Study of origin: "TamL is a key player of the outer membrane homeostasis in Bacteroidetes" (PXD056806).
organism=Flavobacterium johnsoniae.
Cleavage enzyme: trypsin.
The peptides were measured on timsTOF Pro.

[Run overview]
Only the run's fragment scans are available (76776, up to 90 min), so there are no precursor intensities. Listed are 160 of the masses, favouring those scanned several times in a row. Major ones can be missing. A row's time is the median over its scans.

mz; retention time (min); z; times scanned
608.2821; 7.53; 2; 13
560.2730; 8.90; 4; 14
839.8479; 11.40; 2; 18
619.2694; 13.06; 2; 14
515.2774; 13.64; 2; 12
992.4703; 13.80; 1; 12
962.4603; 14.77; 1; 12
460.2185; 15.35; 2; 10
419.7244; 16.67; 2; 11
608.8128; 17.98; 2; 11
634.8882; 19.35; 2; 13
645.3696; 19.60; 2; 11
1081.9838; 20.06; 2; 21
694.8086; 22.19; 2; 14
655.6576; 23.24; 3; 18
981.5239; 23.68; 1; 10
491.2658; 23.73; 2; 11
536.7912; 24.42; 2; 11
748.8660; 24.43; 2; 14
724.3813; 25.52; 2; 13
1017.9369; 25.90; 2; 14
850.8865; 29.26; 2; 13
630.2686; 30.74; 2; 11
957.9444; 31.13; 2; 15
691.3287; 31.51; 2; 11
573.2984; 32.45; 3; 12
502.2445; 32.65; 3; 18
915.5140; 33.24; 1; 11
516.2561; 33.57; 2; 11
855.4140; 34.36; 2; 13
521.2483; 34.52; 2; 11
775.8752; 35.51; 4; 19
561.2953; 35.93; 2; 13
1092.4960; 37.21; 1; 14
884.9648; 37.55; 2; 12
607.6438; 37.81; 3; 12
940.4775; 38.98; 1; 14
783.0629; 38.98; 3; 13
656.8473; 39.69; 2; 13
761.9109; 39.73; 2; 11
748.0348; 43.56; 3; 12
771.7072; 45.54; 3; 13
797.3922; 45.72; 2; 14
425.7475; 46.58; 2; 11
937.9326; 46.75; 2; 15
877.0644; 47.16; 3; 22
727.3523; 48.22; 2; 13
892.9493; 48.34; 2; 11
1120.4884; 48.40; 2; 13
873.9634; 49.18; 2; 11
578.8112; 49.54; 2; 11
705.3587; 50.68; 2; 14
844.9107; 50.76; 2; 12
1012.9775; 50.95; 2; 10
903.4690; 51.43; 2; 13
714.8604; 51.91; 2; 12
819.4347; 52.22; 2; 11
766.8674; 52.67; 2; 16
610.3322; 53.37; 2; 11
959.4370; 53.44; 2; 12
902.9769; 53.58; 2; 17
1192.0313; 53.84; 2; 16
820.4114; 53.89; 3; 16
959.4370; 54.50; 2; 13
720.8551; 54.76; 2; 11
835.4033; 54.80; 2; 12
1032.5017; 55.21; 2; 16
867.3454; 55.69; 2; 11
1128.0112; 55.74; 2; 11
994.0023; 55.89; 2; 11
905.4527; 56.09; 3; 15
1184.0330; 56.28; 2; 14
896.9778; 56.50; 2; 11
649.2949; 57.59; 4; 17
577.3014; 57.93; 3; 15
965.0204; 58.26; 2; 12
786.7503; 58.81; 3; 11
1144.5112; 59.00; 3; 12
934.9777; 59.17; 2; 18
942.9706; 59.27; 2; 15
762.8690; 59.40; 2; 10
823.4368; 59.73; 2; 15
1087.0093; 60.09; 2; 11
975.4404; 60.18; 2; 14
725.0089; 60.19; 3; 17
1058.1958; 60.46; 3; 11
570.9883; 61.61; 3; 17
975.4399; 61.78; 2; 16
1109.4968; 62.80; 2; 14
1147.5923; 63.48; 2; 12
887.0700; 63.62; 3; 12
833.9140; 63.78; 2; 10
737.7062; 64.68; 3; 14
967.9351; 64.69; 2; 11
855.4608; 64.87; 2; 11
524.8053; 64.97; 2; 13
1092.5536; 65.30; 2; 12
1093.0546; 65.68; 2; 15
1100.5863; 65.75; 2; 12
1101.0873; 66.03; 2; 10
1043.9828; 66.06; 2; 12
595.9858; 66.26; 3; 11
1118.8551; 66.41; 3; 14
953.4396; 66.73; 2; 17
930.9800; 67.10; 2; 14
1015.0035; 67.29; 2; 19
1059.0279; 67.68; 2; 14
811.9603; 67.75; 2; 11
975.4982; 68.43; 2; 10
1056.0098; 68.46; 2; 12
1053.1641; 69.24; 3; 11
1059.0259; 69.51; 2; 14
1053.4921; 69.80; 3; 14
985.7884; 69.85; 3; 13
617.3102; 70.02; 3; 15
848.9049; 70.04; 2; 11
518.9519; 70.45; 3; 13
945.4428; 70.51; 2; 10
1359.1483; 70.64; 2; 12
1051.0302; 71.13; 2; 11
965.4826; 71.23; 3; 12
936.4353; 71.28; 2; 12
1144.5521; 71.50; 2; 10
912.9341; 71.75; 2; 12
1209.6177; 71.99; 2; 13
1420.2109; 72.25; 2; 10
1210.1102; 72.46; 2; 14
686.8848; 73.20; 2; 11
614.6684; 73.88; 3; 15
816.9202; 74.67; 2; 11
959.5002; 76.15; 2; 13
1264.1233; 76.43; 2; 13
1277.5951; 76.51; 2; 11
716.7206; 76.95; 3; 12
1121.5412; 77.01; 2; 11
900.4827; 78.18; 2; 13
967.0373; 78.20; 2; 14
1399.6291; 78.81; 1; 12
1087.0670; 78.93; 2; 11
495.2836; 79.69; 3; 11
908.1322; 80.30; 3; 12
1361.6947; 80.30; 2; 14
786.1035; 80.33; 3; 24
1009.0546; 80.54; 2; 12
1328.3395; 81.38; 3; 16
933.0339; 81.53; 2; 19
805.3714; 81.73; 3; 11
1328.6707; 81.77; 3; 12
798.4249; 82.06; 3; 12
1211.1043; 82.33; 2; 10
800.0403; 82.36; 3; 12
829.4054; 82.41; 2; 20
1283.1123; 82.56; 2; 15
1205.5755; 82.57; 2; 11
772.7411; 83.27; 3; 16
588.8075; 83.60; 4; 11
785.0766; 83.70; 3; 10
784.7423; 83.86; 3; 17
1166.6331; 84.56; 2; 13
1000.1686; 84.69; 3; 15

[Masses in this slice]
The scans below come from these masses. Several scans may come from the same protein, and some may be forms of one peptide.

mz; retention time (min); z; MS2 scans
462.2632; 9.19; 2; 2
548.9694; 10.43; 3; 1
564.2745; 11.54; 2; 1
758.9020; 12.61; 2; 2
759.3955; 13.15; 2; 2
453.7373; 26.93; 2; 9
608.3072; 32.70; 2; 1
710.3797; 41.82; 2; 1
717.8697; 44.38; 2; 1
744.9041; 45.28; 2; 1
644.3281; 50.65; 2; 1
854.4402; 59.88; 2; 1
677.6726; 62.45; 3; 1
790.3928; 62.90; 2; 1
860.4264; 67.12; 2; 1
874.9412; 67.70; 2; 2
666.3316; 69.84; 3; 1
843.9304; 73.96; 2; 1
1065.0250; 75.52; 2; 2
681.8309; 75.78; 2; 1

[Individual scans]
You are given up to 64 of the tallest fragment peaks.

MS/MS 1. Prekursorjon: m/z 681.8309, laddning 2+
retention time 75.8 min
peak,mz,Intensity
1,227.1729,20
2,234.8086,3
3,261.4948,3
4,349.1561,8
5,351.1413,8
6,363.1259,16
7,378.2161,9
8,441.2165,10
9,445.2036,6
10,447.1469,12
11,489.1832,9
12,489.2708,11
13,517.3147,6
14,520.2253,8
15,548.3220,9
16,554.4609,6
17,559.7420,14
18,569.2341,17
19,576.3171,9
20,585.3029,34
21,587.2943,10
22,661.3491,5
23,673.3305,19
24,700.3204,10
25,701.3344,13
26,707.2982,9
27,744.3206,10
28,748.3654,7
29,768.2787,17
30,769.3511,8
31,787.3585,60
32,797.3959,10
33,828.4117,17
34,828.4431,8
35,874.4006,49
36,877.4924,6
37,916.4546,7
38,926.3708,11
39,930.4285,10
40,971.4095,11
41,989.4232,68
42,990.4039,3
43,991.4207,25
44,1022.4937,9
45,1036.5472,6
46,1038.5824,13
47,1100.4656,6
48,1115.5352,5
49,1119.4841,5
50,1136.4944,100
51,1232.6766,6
Ion assignments:
- b(2), 227.1729
- b(4), 489.2708
- y(10)-H2O++, 559.7420
- y(5), 585.3029
- precursor-NH3++, 673.3305
- y(6), 700.3204
- y(7)-H2O, 769.3511
- y(7), 787.3585
- y(8), 874.4006
- y(9)-H2O, 971.4095
- y(9), 989.4232
- y(10)-NH3, 1119.4841
- y(10), 1136.4944
Top hit: LLFDSSDSFFGK
Conf.: firm

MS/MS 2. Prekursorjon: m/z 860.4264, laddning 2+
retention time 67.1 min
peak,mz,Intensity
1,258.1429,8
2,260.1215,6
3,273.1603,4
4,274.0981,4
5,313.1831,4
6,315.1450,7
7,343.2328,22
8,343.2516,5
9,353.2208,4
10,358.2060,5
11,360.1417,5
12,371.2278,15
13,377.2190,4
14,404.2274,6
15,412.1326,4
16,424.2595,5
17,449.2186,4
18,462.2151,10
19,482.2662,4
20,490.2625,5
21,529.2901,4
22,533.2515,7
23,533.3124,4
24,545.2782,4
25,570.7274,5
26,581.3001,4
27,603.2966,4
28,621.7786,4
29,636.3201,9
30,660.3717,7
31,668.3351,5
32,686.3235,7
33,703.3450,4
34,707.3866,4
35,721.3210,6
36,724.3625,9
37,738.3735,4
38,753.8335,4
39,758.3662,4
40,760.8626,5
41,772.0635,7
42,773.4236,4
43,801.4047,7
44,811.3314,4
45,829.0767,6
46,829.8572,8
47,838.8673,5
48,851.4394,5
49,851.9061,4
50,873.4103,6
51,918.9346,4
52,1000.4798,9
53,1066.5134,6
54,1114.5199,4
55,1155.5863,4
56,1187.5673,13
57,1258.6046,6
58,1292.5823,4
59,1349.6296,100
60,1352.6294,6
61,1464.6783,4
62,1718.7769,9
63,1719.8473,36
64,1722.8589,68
Ion assignments:
- b(3), 258.1429
- a(4), 343.2328
- b(4)-H2O, 353.2208
- b(4), 371.2278
- y(5), 533.2515
- precursor-NH3++, 851.9061
- y(10), 1066.5134
- y(13), 1349.6296
- precursor, 1719.8473
Top hit: TVGLPGEAVDFTEAADK
Conf.: good
Probably co-isolated: GAWFATSQFGYQQTK, charge 2, m/z 860.41; its peaks: b(3) 315.1450, b(4) 462.2151, y(6) 724.3625, y(10) 1187.5673, y(11) 1258.6046

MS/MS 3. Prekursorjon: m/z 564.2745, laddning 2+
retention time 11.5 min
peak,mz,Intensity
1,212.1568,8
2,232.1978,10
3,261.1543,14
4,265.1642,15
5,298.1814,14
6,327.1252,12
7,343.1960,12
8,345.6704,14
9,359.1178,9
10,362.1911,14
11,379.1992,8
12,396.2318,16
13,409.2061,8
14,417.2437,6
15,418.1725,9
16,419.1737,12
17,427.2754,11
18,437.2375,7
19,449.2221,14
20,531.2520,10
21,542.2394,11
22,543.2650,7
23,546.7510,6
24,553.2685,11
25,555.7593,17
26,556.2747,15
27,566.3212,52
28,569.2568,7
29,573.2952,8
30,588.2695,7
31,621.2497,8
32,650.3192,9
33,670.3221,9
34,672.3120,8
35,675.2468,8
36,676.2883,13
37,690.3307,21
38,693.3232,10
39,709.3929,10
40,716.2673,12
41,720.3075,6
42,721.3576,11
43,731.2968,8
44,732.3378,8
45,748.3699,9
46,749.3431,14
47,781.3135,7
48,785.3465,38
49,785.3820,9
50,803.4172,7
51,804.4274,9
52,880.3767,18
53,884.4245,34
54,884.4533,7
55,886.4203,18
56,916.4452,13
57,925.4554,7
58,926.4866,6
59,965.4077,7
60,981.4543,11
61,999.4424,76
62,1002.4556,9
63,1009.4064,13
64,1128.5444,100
Ion assignments:
- b(3), 343.1960
- y(3), 379.1992
- precursor-NH3++, 555.7593
- b(6)-NH3, 569.2568
- y(6), 670.3221
- b(7), 749.3431
- y(7), 785.3465
- b(8), 880.3767
- y(9), 999.4424
Top hit: KDVDGAYMTK
Conf.: firm

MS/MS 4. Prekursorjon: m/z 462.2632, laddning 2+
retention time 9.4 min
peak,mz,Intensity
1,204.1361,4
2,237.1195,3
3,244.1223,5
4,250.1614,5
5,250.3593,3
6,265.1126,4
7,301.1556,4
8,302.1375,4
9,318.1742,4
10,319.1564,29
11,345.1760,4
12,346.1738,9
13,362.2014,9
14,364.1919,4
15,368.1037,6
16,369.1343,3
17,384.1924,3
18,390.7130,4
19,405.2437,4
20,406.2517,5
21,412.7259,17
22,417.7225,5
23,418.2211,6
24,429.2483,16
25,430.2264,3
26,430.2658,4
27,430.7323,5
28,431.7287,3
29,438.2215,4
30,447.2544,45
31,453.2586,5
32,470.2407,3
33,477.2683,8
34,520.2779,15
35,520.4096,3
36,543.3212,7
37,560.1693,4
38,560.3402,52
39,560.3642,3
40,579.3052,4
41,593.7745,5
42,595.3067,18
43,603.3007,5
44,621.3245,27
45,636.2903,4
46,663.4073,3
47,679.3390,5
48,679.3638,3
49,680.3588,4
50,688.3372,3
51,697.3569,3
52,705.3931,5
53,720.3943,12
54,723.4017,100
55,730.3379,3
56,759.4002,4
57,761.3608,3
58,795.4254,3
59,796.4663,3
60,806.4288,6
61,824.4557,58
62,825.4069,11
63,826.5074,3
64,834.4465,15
Ion assignments:
- y(2), 204.1361
- y(3)-H2O, 301.1556
- y(3)-NH3, 302.1375
- y(3), 319.1564
- b(3)-H2O, 346.1738
- y(6)++, 362.2014
- b(3), 364.1919
- y(7)++, 412.7259
- y(4)-H2O, 429.2483
- y(4)-NH3, 430.2264
- y(4), 447.2544
- precursor-H2O++, 453.2586
- b(4), 477.2683
- int YIKD, 520.2779
- y(5)-NH3, 543.3212
- y(5), 560.3402
- y(6)-H2O, 705.3931
- b(6), 720.3943
- y(6), 723.4017
- b(7)-H2O, 759.4002
- y(7)-H2O, 806.4288
- y(7), 824.4557
Top hit: VTYIKDGK
Conf.: firm

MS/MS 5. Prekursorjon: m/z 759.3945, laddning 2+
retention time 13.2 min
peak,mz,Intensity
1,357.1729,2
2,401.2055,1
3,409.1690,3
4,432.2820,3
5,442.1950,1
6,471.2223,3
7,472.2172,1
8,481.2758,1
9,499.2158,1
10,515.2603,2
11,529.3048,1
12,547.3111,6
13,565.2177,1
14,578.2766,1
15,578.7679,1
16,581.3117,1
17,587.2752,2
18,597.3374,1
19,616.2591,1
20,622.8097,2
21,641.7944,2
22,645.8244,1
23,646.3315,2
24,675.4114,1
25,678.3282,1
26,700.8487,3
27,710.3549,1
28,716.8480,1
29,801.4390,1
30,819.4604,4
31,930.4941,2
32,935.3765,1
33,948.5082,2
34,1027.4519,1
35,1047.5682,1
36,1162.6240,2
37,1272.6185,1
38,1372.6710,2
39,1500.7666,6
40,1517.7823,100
Ion assignments:
- b(3), 357.1729
- int N[Deamidated]SVV, 401.2055
- y(4), 432.2820
- b(4), 471.2223
- y(5)-H2O, 529.3048
- y(5), 547.3111
- b(11)-H2O++, 578.2766
- b(11)-NH3++, 578.7679
- y(11)++, 581.3117
- b(11)++, 587.2752
- y(12)++, 645.8244
- y(12)++ iso1, 646.3315
- y(6), 675.4114
- y(13)-H2O++, 700.8487
- y(8)-H2O, 801.4390
- y(8), 819.4604
- y(9)-H2O, 930.4941
- y(9), 948.5082
- y(10), 1047.5682
- b(12), 1272.6185
- precursor, 1517.7823
Top hit: VQENVESGKN[Deamidated]SVVK
Conf.: firm

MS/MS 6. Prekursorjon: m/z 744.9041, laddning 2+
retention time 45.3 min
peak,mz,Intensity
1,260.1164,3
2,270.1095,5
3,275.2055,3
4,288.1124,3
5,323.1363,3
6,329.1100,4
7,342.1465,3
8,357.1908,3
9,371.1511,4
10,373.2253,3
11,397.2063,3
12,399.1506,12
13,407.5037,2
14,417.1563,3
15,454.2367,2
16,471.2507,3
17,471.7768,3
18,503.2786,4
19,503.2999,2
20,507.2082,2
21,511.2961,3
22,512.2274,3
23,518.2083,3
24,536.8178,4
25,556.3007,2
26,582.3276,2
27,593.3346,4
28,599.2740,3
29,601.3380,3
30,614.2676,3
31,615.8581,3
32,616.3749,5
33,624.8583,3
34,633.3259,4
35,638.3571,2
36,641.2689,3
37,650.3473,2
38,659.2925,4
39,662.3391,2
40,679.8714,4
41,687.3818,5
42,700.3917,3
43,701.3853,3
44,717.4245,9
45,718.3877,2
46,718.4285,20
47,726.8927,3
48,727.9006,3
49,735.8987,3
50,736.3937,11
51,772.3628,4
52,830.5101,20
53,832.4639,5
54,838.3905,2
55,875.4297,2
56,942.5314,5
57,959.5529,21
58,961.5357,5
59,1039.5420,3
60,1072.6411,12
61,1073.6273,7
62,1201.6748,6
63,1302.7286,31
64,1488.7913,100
Ion assignments:
- b(3)-H2O, 270.1095
- y(2), 275.2055
- b(4)-H2O, 399.1506
- b(4), 417.1563
- y(4), 503.2999
- b(5)-H2O, 512.2274
- y(9)++, 536.8178
- y(10)++, 601.3380
- y(5), 616.3749
- b(6)-H2O, 641.2689
- b(6), 659.2925
- y(12)++, 687.3818
- y(6)-NH3, 700.3917
- y(6), 717.4245
- precursor-H2O++, 735.8987
- precursor-NH3++, 736.3937
- b(7), 772.3628
- y(7), 830.5101
- y(8)-NH3, 942.5314
- y(8), 959.5529
- y(9), 1072.6411
- y(10), 1201.6748
- y(11), 1302.7286
- precursor, 1488.7913
Top hit: DATEIEITLNNKK
Conf.: firm

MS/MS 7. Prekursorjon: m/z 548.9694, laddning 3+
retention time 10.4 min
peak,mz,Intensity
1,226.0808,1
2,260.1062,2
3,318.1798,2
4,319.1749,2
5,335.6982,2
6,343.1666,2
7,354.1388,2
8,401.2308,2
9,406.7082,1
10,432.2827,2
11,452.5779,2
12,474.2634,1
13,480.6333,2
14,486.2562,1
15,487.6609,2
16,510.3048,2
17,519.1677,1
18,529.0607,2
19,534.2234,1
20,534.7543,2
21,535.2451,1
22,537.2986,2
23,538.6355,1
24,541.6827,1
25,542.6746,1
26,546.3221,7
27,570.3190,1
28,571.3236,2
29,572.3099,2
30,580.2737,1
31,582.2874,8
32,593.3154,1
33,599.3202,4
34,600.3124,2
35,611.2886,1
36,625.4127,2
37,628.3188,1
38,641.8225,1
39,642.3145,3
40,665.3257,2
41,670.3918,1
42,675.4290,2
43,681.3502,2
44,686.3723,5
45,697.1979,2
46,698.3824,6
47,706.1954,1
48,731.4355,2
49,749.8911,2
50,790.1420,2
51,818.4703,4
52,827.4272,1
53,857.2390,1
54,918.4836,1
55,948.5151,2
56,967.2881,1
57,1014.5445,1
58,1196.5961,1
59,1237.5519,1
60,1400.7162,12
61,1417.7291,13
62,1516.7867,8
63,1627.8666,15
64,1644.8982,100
Ion assignments:
- y(8)-NH3++, 401.2308
- y(4), 432.2827
- y(9)++, 474.2634
- y(5), 546.3221
- a(5), 571.3236
- y(11)-NH3++, 572.3099
- b(5)-NH3, 582.2874
- b(5), 599.3202
- b(12)-H2O++, 641.8225
- b(12)-NH3++, 642.3145
- a(6), 670.3918
- b(6)-NH3, 681.3502
- b(6), 698.3824
- y(7), 731.4355
- b(14)++, 749.8911
- y(8), 818.4703
- b(7), 827.4272
- b(11)-NH3, 1196.5961
- y(13)-NH3, 1400.7162
- y(13), 1417.7291
- y(14), 1516.7867
- precursor, 1644.8982
Top hit: KVQENVESGKNSVVK
Conf.: firm

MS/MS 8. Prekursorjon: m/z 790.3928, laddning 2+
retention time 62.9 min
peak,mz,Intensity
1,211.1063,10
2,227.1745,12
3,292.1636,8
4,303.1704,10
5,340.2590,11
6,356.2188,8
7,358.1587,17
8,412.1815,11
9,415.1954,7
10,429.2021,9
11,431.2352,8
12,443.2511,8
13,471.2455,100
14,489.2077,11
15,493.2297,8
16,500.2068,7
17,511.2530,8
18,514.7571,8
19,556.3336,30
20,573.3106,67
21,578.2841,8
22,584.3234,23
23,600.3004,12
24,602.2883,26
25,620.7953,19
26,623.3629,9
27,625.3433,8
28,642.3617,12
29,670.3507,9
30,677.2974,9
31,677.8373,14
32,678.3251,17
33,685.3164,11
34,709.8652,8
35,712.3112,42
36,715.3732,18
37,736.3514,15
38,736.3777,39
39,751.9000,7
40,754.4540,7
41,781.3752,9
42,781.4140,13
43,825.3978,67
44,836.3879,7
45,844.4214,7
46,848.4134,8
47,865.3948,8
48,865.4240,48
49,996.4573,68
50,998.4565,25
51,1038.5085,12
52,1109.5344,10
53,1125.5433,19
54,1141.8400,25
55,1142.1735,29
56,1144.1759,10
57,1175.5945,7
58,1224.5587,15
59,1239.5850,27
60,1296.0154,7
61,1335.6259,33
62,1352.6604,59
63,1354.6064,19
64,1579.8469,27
Ion assignments:
- b(2), 227.1745
- b(3), 356.2188
- int IED, 358.1587
- a(4), 443.2511
- b(4), 471.2455
- a(5), 556.3336
- y(5), 573.3106
- b(5), 584.3234
- y(11)++, 677.2974
- b(6), 715.3732
- y(6), 736.3777
- precursor-H2O++, 781.3752
- b(7), 844.4214
- y(7), 865.4240
- y(8), 996.4573
- y(9), 1109.5344
- y(10), 1224.5587
- y(11)-H2O, 1335.6259
Top hit: IIEDIMEYGNVQR
Conf.: firm
Probably co-isolated: ILLNSNVIDAEYSK, charge 2, m/z 789.92; its peaks: b(3) 340.2590, y(6) 712.3112, y(7) 825.3978, y(9) 1038.5085, y(10) 1125.5433, y(11) 1239.5850

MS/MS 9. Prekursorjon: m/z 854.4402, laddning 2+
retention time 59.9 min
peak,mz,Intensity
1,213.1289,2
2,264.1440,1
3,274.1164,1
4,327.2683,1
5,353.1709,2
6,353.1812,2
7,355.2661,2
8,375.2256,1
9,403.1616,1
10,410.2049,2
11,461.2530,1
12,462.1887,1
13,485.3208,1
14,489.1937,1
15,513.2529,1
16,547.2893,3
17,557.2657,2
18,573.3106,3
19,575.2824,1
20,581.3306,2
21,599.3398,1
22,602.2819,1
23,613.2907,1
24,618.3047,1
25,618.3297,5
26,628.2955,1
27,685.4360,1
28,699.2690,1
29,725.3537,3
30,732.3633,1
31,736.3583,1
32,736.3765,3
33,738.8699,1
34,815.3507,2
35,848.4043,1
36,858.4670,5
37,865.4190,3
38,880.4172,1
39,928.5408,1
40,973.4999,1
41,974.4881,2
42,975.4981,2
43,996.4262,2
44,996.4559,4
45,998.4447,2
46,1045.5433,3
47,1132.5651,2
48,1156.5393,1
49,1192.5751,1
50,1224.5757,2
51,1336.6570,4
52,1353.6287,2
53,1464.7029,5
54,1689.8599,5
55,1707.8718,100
Relative to scan 8, this peptide measures about 128.09 Da heavier. The peaks in common include scan 8's y(5), y(6), y(7), y(8) and y(10). Moved by the same mass: scan 8's b(2) to 355.2661 (b(3) here), b(4) to 599.3398 (b(5) here).
Ion assignments:
- b(3), 355.2661
- y(5), 573.3106
- b(5)-H2O, 581.3306
- b(5), 599.3398
- y(6), 736.3765
- y(7)-NH3, 848.4043
- y(7), 865.4190
- y(8), 996.4559
- b(10), 1192.5751
- y(10), 1224.5757
- y(11), 1353.6287
- precursor, 1707.8718
Top hit: KIIEDIMEYGNVQR
Conf.: good
Probably co-isolated: EIQGFSADQINQLDK, charge 2, m/z 853.43; its peaks: y(3) 375.2256, b(5) 575.2824, y(7) 858.4670, y(8) 973.4999

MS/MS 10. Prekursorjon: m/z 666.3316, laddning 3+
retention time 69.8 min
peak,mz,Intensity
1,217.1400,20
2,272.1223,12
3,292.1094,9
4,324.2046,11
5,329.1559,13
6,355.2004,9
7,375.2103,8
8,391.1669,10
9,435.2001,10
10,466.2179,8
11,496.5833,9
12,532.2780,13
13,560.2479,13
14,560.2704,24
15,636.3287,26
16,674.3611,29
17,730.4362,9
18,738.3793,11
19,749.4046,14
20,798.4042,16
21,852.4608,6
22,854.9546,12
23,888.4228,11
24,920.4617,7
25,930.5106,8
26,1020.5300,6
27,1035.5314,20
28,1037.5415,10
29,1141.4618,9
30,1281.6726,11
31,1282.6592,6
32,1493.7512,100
Ion assignments:
- y(3), 329.1559
- y(7)++, 375.2103
- y(4), 466.2179
- y(6), 636.3287
- y(14)-H2O++, 738.3793
- y(7), 749.4046
- y(10), 1035.5314
- y(12), 1281.6726
- y(14), 1493.7512
Top hit: ASMITPDFVGQTIAVHN[Ammonia-loss]GR
Conf.: speculative

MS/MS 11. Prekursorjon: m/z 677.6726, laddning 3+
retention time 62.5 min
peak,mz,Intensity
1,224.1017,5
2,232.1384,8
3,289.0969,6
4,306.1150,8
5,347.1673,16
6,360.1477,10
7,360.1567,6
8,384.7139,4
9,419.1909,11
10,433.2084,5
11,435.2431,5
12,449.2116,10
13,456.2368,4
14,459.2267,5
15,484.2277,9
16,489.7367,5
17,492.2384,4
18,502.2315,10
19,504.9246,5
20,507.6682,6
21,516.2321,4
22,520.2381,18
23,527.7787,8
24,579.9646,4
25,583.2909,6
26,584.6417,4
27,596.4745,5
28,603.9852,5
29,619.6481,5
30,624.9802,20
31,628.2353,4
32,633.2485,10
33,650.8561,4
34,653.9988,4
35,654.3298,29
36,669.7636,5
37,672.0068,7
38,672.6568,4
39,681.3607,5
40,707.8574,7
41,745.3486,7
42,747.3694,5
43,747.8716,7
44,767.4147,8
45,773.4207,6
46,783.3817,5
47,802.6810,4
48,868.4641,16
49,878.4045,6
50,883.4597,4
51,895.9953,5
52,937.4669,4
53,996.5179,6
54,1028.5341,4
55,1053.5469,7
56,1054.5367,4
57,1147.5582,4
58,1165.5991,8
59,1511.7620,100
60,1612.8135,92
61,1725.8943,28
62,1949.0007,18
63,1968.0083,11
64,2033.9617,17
Ion assignments:
- y(2), 232.1384
- b(3), 306.1150
- y(3), 347.1673
- int PDF, 360.1567
- b(4), 419.1909
- int M[Oxidation]ITP, 459.2267
- y(4), 484.2277
- b(5)-H2O, 502.2315
- b(5), 520.2381
- y(5), 583.2909
- y(17)+++, 624.9802
- y(6), 654.3298
- precursor-NH3+++, 672.0068
- y(13)++, 707.8574
- y(14)-H2O++, 747.3694
- y(14)-NH3++, 747.8716
- y(7), 767.4147
- y(8), 868.4641
- y(9), 996.5179
- y(10), 1053.5469
- y(14), 1511.7620
- y(15), 1612.8135
- y(16), 1725.8943
Top hit: ASM[Oxidation]ITPDFVGQTIAVHN[Deamidated]GR
Conf.: firm

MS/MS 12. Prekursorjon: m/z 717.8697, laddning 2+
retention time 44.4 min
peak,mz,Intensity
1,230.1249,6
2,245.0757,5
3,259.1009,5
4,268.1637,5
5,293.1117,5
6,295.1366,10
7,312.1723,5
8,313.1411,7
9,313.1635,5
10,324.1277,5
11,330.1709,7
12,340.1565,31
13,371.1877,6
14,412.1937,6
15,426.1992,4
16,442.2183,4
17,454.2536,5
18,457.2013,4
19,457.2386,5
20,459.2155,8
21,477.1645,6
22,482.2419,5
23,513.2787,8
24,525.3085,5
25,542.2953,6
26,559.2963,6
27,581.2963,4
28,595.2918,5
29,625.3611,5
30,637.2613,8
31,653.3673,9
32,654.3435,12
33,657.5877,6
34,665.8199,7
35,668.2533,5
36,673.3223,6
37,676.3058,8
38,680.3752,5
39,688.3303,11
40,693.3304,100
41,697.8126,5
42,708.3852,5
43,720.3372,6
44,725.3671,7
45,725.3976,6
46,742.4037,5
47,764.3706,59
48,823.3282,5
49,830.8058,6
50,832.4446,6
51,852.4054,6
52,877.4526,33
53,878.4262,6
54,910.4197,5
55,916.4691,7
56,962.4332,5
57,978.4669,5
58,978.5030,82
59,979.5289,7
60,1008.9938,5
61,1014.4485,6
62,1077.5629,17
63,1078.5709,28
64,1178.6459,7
Ion assignments:
- b(3), 259.1009
- b(4)-H2O, 340.1565
- b(5), 457.2386
- y(4), 482.2419
- b(7)-H2O, 653.3673
- b(7)-NH3, 654.3435
- y(6)-NH3, 676.3058
- y(6), 693.3304
- b(8), 742.4037
- y(7), 764.3706
- y(8), 877.4526
- y(9), 978.5030
- y(10), 1077.5629
Top hit: GNSVVTLAPNSYGR
Conf.: firm

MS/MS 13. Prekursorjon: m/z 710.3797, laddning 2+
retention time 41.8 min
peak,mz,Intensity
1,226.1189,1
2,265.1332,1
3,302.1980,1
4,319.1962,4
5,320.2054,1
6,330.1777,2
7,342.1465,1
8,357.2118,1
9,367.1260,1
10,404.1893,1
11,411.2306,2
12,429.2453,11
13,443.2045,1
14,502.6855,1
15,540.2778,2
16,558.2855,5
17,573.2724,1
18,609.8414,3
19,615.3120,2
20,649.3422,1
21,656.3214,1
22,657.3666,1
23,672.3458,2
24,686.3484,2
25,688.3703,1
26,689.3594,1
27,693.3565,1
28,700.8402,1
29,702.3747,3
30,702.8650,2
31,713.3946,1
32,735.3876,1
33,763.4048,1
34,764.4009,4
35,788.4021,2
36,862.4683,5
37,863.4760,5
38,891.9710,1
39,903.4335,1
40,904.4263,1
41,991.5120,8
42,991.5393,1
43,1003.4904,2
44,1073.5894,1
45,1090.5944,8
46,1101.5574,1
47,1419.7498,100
Ion assignments:
- y(3), 319.1962
- b(3), 330.1777
- int KVE, 357.2118
- b(4)-H2O, 411.2306
- b(4), 429.2453
- b(8)-H2O++, 443.2045
- b(5)-H2O, 540.2778
- b(5), 558.2855
- y(11)++, 609.8414
- b(6), 657.3666
- y(7), 763.4048
- b(7), 788.4021
- y(8), 862.4683
- b(8), 903.4335
- y(9), 991.5120
- y(10), 1090.5944
- b(10), 1101.5574
- precursor, 1419.7498
Top hit: SNKVEVMDVVTAK
Conf.: firm

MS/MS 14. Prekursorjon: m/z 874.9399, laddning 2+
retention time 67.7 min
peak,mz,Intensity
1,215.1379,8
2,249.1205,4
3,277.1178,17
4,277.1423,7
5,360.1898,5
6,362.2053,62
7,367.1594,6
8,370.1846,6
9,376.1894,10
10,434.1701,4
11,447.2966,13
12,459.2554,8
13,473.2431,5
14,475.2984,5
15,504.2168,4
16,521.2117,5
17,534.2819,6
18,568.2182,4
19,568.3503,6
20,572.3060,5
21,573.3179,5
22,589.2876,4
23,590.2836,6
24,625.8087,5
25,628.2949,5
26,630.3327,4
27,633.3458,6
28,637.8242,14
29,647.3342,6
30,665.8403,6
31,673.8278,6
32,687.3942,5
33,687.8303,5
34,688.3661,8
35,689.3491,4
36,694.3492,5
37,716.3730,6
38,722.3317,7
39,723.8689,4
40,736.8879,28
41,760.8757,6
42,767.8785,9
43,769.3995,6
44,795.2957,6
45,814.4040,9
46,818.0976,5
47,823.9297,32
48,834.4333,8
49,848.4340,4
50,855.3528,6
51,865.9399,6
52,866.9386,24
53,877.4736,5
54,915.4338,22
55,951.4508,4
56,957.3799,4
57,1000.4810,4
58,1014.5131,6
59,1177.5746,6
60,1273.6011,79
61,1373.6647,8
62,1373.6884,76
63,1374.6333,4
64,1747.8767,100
Ion assignments:
- a(2), 249.1205
- b(2), 277.1178
- int PVY, 360.1898
- int VYV, 362.2053
- b(3), 376.1894
- b(4), 473.2431
- b(5), 572.3060
- y(10)++, 589.2876
- int PVYVTE, 689.3491
- y(13)++, 736.8879
- b(7), 834.4333
- precursor-H2O++, 865.9399
- y(8), 915.4338
- y(9), 1014.5131
- y(10), 1177.5746
- y(12), 1373.6884
Top hit: Q[Deamidated]FVPVYVTENMVGHK
Conf.: tentative

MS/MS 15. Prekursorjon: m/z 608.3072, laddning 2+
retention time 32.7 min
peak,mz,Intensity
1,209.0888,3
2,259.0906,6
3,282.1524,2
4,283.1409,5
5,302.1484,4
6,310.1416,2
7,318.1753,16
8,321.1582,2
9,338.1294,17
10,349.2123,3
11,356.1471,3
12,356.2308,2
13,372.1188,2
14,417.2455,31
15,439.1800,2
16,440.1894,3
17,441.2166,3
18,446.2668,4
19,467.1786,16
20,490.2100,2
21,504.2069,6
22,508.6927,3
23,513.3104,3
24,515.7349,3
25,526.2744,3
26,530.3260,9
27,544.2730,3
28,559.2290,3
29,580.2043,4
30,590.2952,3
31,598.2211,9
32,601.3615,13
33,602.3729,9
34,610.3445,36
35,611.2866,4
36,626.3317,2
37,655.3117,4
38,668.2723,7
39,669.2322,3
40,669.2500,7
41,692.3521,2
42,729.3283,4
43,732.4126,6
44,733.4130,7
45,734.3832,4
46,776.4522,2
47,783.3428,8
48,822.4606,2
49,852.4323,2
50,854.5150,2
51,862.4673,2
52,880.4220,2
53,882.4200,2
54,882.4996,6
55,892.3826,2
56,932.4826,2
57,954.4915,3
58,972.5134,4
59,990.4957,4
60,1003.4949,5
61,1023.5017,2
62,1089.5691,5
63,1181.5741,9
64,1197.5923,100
Ion assignments:
- b(2)-NH3, 209.0888
- y(3), 318.1753
- b(3)-NH3, 338.1294
- y(4), 417.2455
- b(4)-NH3, 467.1786
- y(5)-NH3, 513.3104
- y(5), 530.3260
- y(10)++, 544.2730
- b(5)-NH3, 598.2211
- y(6), 601.3615
- b(6)-H2O, 668.2723
- b(6)-NH3, 669.2500
- y(7), 732.4126
- b(8)-H2O, 880.4220
- y(9), 990.4957
Top hit: QPEEMAIVGNK
Conf.: firm

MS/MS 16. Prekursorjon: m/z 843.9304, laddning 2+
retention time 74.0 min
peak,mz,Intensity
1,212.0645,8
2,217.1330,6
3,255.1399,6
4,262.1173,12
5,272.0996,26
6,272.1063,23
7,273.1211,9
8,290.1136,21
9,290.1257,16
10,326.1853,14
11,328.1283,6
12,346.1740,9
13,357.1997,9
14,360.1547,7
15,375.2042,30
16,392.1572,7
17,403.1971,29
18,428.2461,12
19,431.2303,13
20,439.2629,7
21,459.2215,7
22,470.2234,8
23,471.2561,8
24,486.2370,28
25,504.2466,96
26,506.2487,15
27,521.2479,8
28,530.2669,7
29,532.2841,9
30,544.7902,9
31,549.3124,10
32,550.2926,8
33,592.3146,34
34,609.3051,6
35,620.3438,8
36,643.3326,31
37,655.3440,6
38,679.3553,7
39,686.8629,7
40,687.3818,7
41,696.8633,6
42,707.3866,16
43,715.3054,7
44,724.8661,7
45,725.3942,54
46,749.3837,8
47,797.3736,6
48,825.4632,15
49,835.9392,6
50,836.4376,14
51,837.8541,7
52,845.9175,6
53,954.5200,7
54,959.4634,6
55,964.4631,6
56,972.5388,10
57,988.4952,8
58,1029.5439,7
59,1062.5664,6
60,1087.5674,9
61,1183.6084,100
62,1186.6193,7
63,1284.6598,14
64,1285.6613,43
Ion assignments:
- a(3), 262.1173
- b(3)-H2O, 272.1063
- b(3), 290.1136
- y(3), 326.1853
- int PDF, 360.1547
- a(4), 375.2042
- b(4), 403.1971
- y(4), 439.2629
- int PDFV, 459.2215
- b(5)-H2O, 486.2370
- b(5), 504.2466
- y(11)++, 592.3146
- y(7)-H2O, 707.3866
- y(7), 725.3942
- y(9)-NH3, 954.5200
- y(11), 1183.6084
- y(12), 1284.6598
Top hit: ASMITPDFVGQTIAVH
Conf.: good

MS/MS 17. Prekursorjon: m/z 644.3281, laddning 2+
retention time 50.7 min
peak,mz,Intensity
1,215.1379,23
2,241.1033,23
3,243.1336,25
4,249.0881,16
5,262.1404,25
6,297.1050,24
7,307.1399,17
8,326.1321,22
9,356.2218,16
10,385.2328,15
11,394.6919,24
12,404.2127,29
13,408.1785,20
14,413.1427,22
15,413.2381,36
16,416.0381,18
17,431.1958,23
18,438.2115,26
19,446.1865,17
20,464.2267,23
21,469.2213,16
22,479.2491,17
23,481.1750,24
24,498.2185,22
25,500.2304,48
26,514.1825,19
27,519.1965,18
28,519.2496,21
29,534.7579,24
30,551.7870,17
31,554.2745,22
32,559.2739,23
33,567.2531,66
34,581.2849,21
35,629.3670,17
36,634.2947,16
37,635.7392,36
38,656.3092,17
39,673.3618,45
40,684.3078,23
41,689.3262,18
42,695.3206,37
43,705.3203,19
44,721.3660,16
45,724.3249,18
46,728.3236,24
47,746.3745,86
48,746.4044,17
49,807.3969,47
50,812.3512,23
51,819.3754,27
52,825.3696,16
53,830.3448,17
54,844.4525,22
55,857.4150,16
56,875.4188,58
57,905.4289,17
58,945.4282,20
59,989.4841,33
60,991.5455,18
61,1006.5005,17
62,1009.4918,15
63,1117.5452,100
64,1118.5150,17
Ion assignments:
- y(2), 262.1404
- int IEL, 356.2218
- y(4), 404.2127
- b(4), 413.2381
- y(8)++, 438.2115
- y(5), 519.2496
- y(10)++, 559.2739
- y(7), 746.3745
- y(8)-H2O, 857.4150
- y(8), 875.4188
- b(10)-NH3, 1009.4918
- y(10), 1117.5452
Top hit: GIELENIDAADK
Conf.: firm

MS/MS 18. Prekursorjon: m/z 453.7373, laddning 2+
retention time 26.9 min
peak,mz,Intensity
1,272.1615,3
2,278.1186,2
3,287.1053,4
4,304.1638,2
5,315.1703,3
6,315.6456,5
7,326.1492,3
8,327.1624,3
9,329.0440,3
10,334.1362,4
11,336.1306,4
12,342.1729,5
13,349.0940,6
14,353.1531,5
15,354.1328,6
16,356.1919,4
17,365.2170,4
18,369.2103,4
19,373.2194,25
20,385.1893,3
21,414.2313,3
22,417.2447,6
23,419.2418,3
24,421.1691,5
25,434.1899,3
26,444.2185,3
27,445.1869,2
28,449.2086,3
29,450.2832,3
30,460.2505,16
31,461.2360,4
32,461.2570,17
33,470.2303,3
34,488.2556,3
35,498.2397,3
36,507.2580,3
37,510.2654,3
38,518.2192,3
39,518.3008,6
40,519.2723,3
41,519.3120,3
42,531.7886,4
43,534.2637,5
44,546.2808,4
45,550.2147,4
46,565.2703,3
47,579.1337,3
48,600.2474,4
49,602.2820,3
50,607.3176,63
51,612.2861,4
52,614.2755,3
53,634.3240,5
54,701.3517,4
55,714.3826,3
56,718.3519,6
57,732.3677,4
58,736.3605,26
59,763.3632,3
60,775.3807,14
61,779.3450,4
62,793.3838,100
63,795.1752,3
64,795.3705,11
Ion assignments:
- a(3), 272.1615
- y(5)++, 304.1638
- y(3)-NH3, 356.1919
- y(3), 373.2194
- int GEFS, 421.1691
- y(4), 460.2505
- b(5), 534.2637
- y(5), 607.3176
- y(6)-H2O, 718.3519
- b(7), 732.3677
- y(6), 736.3605
- y(7)-H2O, 775.3807
- y(7), 793.3838
Top hit: LGEFSPTR
Conf.: firm

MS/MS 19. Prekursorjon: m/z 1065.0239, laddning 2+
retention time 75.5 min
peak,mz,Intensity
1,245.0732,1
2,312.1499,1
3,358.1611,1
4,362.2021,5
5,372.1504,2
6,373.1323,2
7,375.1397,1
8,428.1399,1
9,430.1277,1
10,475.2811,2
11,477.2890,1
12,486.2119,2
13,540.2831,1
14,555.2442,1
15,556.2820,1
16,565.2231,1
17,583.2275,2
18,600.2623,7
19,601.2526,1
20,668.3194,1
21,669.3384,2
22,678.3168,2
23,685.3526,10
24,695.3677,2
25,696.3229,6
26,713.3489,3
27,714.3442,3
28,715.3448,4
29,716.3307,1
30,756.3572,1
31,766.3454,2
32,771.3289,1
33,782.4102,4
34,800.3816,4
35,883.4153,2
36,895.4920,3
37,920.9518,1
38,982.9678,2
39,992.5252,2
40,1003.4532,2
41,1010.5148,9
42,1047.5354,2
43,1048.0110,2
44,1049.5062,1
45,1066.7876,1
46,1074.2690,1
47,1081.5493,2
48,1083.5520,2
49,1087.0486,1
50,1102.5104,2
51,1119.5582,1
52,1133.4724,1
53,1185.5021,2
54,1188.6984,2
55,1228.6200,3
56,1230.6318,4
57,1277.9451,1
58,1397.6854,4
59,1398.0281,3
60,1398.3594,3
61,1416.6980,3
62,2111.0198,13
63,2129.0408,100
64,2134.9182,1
Ion assignments:
- b(3), 358.1611
- y(3), 362.2021
- int EQN, 372.1504
- int DEQ, 373.1323
- y(4), 475.2811
- b(4), 486.2119
- b(5)-NH3, 583.2275
- b(5), 600.2623
- a(6), 685.3526
- y(6), 695.3677
- b(6)-NH3, 696.3229
- b(6), 713.3489
- y(7), 782.4102
- b(7), 800.3816
- b(8)-H2O, 883.4153
- y(8), 895.4920
- y(9), 1010.5148
- y(10), 1081.5493
- b(10)-NH3, 1102.5104
- y(11), 1228.6200
- y(13), 1416.6980
- precursor, 2129.0408
Top hit: LDEQNISTFADLSGYINTK
Conf.: firm

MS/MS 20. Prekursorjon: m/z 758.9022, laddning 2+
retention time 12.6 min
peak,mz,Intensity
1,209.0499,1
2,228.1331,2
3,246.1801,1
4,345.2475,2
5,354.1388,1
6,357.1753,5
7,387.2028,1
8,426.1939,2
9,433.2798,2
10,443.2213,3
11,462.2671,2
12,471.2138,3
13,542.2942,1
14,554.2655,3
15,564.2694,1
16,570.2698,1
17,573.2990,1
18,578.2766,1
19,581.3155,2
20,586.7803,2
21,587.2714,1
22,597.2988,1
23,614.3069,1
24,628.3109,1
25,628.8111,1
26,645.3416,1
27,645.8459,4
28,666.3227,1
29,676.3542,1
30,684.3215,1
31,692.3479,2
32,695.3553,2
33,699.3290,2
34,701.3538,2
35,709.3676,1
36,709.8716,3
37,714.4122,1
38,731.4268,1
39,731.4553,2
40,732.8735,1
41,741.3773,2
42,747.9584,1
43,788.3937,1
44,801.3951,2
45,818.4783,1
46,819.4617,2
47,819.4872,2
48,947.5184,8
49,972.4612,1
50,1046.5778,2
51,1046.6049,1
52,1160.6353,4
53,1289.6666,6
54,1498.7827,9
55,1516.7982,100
Against scan 5, the neutral mass is about 0.98 Da lighter. The peaks in common include that scan's b(3) and b(4). Shifted by that mass, divided by the ion's charge: scan 5's b(11)++ to 586.7803, y(8) to 818.4783, y(9) to 947.5184, y(10) to 1046.5778, y(12)++ to 645.3416.
Ion assignments:
- b(2), 228.1331
- y(2), 246.1801
- y(3), 345.2475
- b(3), 357.1753
- a(4), 443.2213
- b(4), 471.2138
- b(11)-NH3++, 578.2766
- b(11)++, 586.7803
- y(12)++, 645.3416
- b(6), 699.3290
- y(13)++, 709.3676
- y(7)-NH3, 714.4122
- y(7), 731.4553
- y(8), 818.4783
- y(9), 947.5184
- y(10), 1046.5778
- y(11), 1160.6353
- y(12), 1289.6666
- precursor, 1516.7982
Top hit: VQENVESGKNSVVK
Conf.: firm

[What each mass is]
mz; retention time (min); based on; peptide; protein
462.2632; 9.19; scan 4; VTYIKDGK; Peptidase, subfamily S1B unassigned peptidases (A5FP10)
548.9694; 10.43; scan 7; KVQENVESGKNSVVK; rpsS
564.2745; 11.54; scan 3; KDVDGAYMTK; KRT1 of Homo sapiens (or a close relative), a contaminant
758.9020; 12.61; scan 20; VQENVESGKNSVVK; rpsS
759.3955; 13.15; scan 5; VQENVESGKN[Deamidated]SVVK; rpsS
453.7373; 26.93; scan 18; LGEFSPTR; rpsS
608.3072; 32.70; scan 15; QPEEMAIVGNK; DNA-binding beta-propeller fold protein YncE (A0A1M5FMB6)
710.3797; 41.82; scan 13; SNKVEVMDVVTAK; DNA-binding beta-propeller fold protein YncE (A0A1M5FMB6)
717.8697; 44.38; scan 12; GNSVVTLAPNSYGR; Peptidase, subfamily S1B unassigned peptidases (A5FP10)
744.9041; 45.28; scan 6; DATEIEITLNNKK; Peptidase, subfamily S1B unassigned peptidases (A5FP10)
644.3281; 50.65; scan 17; GIELENIDAADK; Peptidase, subfamily S1B unassigned peptidases (A5FP10)
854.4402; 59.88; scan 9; KIIEDIMEYGNVQR; Peptidase, subfamily S1B unassigned peptidases (A5FP10)
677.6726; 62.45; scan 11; ASM[Oxidation]ITPDFVGQTIAVHN[Deamidated]GR; rpsS
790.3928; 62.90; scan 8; IIEDIMEYGNVQR; Peptidase, subfamily S1B unassigned peptidases (A5FP10)
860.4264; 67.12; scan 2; TVGLPGEAVDFTEAADK; Peptidase, subfamily S1B unassigned peptidases (A5FP10)
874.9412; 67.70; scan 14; Q[Deamidated]FVPVYVTENMVGHK (uncertain); rpsS, if the peptide is right
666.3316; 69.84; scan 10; ASMITPDFVGQTIAVHN[Ammonia-loss]GR (only a guess); rpsS, if the peptide is right
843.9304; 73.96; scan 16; ASMITPDFVGQTIAVH; rpsS
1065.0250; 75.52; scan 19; LDEQNISTFADLSGYINTK; Peptidase, subfamily S1B unassigned peptidases (A5FP10)
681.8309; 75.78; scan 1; LLFDSSDSFFGK; Peptidase, subfamily S1B unassigned peptidases (A5FP10)

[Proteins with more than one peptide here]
- Scans 1, 2, 4, 6, 8, 9, 12, 17 and 19: 9 peptides of Peptidase, subfamily S1B unassigned peptidases (Fjoh_0019, A5FP10). These scans cover residues 24-66, 125-137, 264-277, 328-346, 354-361 and 381-392 of its 466 residues.
- Scans 5, 7, 11, 16, 18 and 20: 5 peptides of Small ribosomal subunit protein uS19 (rpsS, A5FMZ6). These scans cover residues 18-32, 37-55 and 71-78 of its 92 residues. Scans 10 and 14 may belong here too.
- Scans 13 and 15: 2 peptides of DNA-binding beta-propeller fold protein YncE (SAMN05444388_10112, A0A1M5FMB6). These scans cover residues 108-120 and 179-189 of its 385 residues.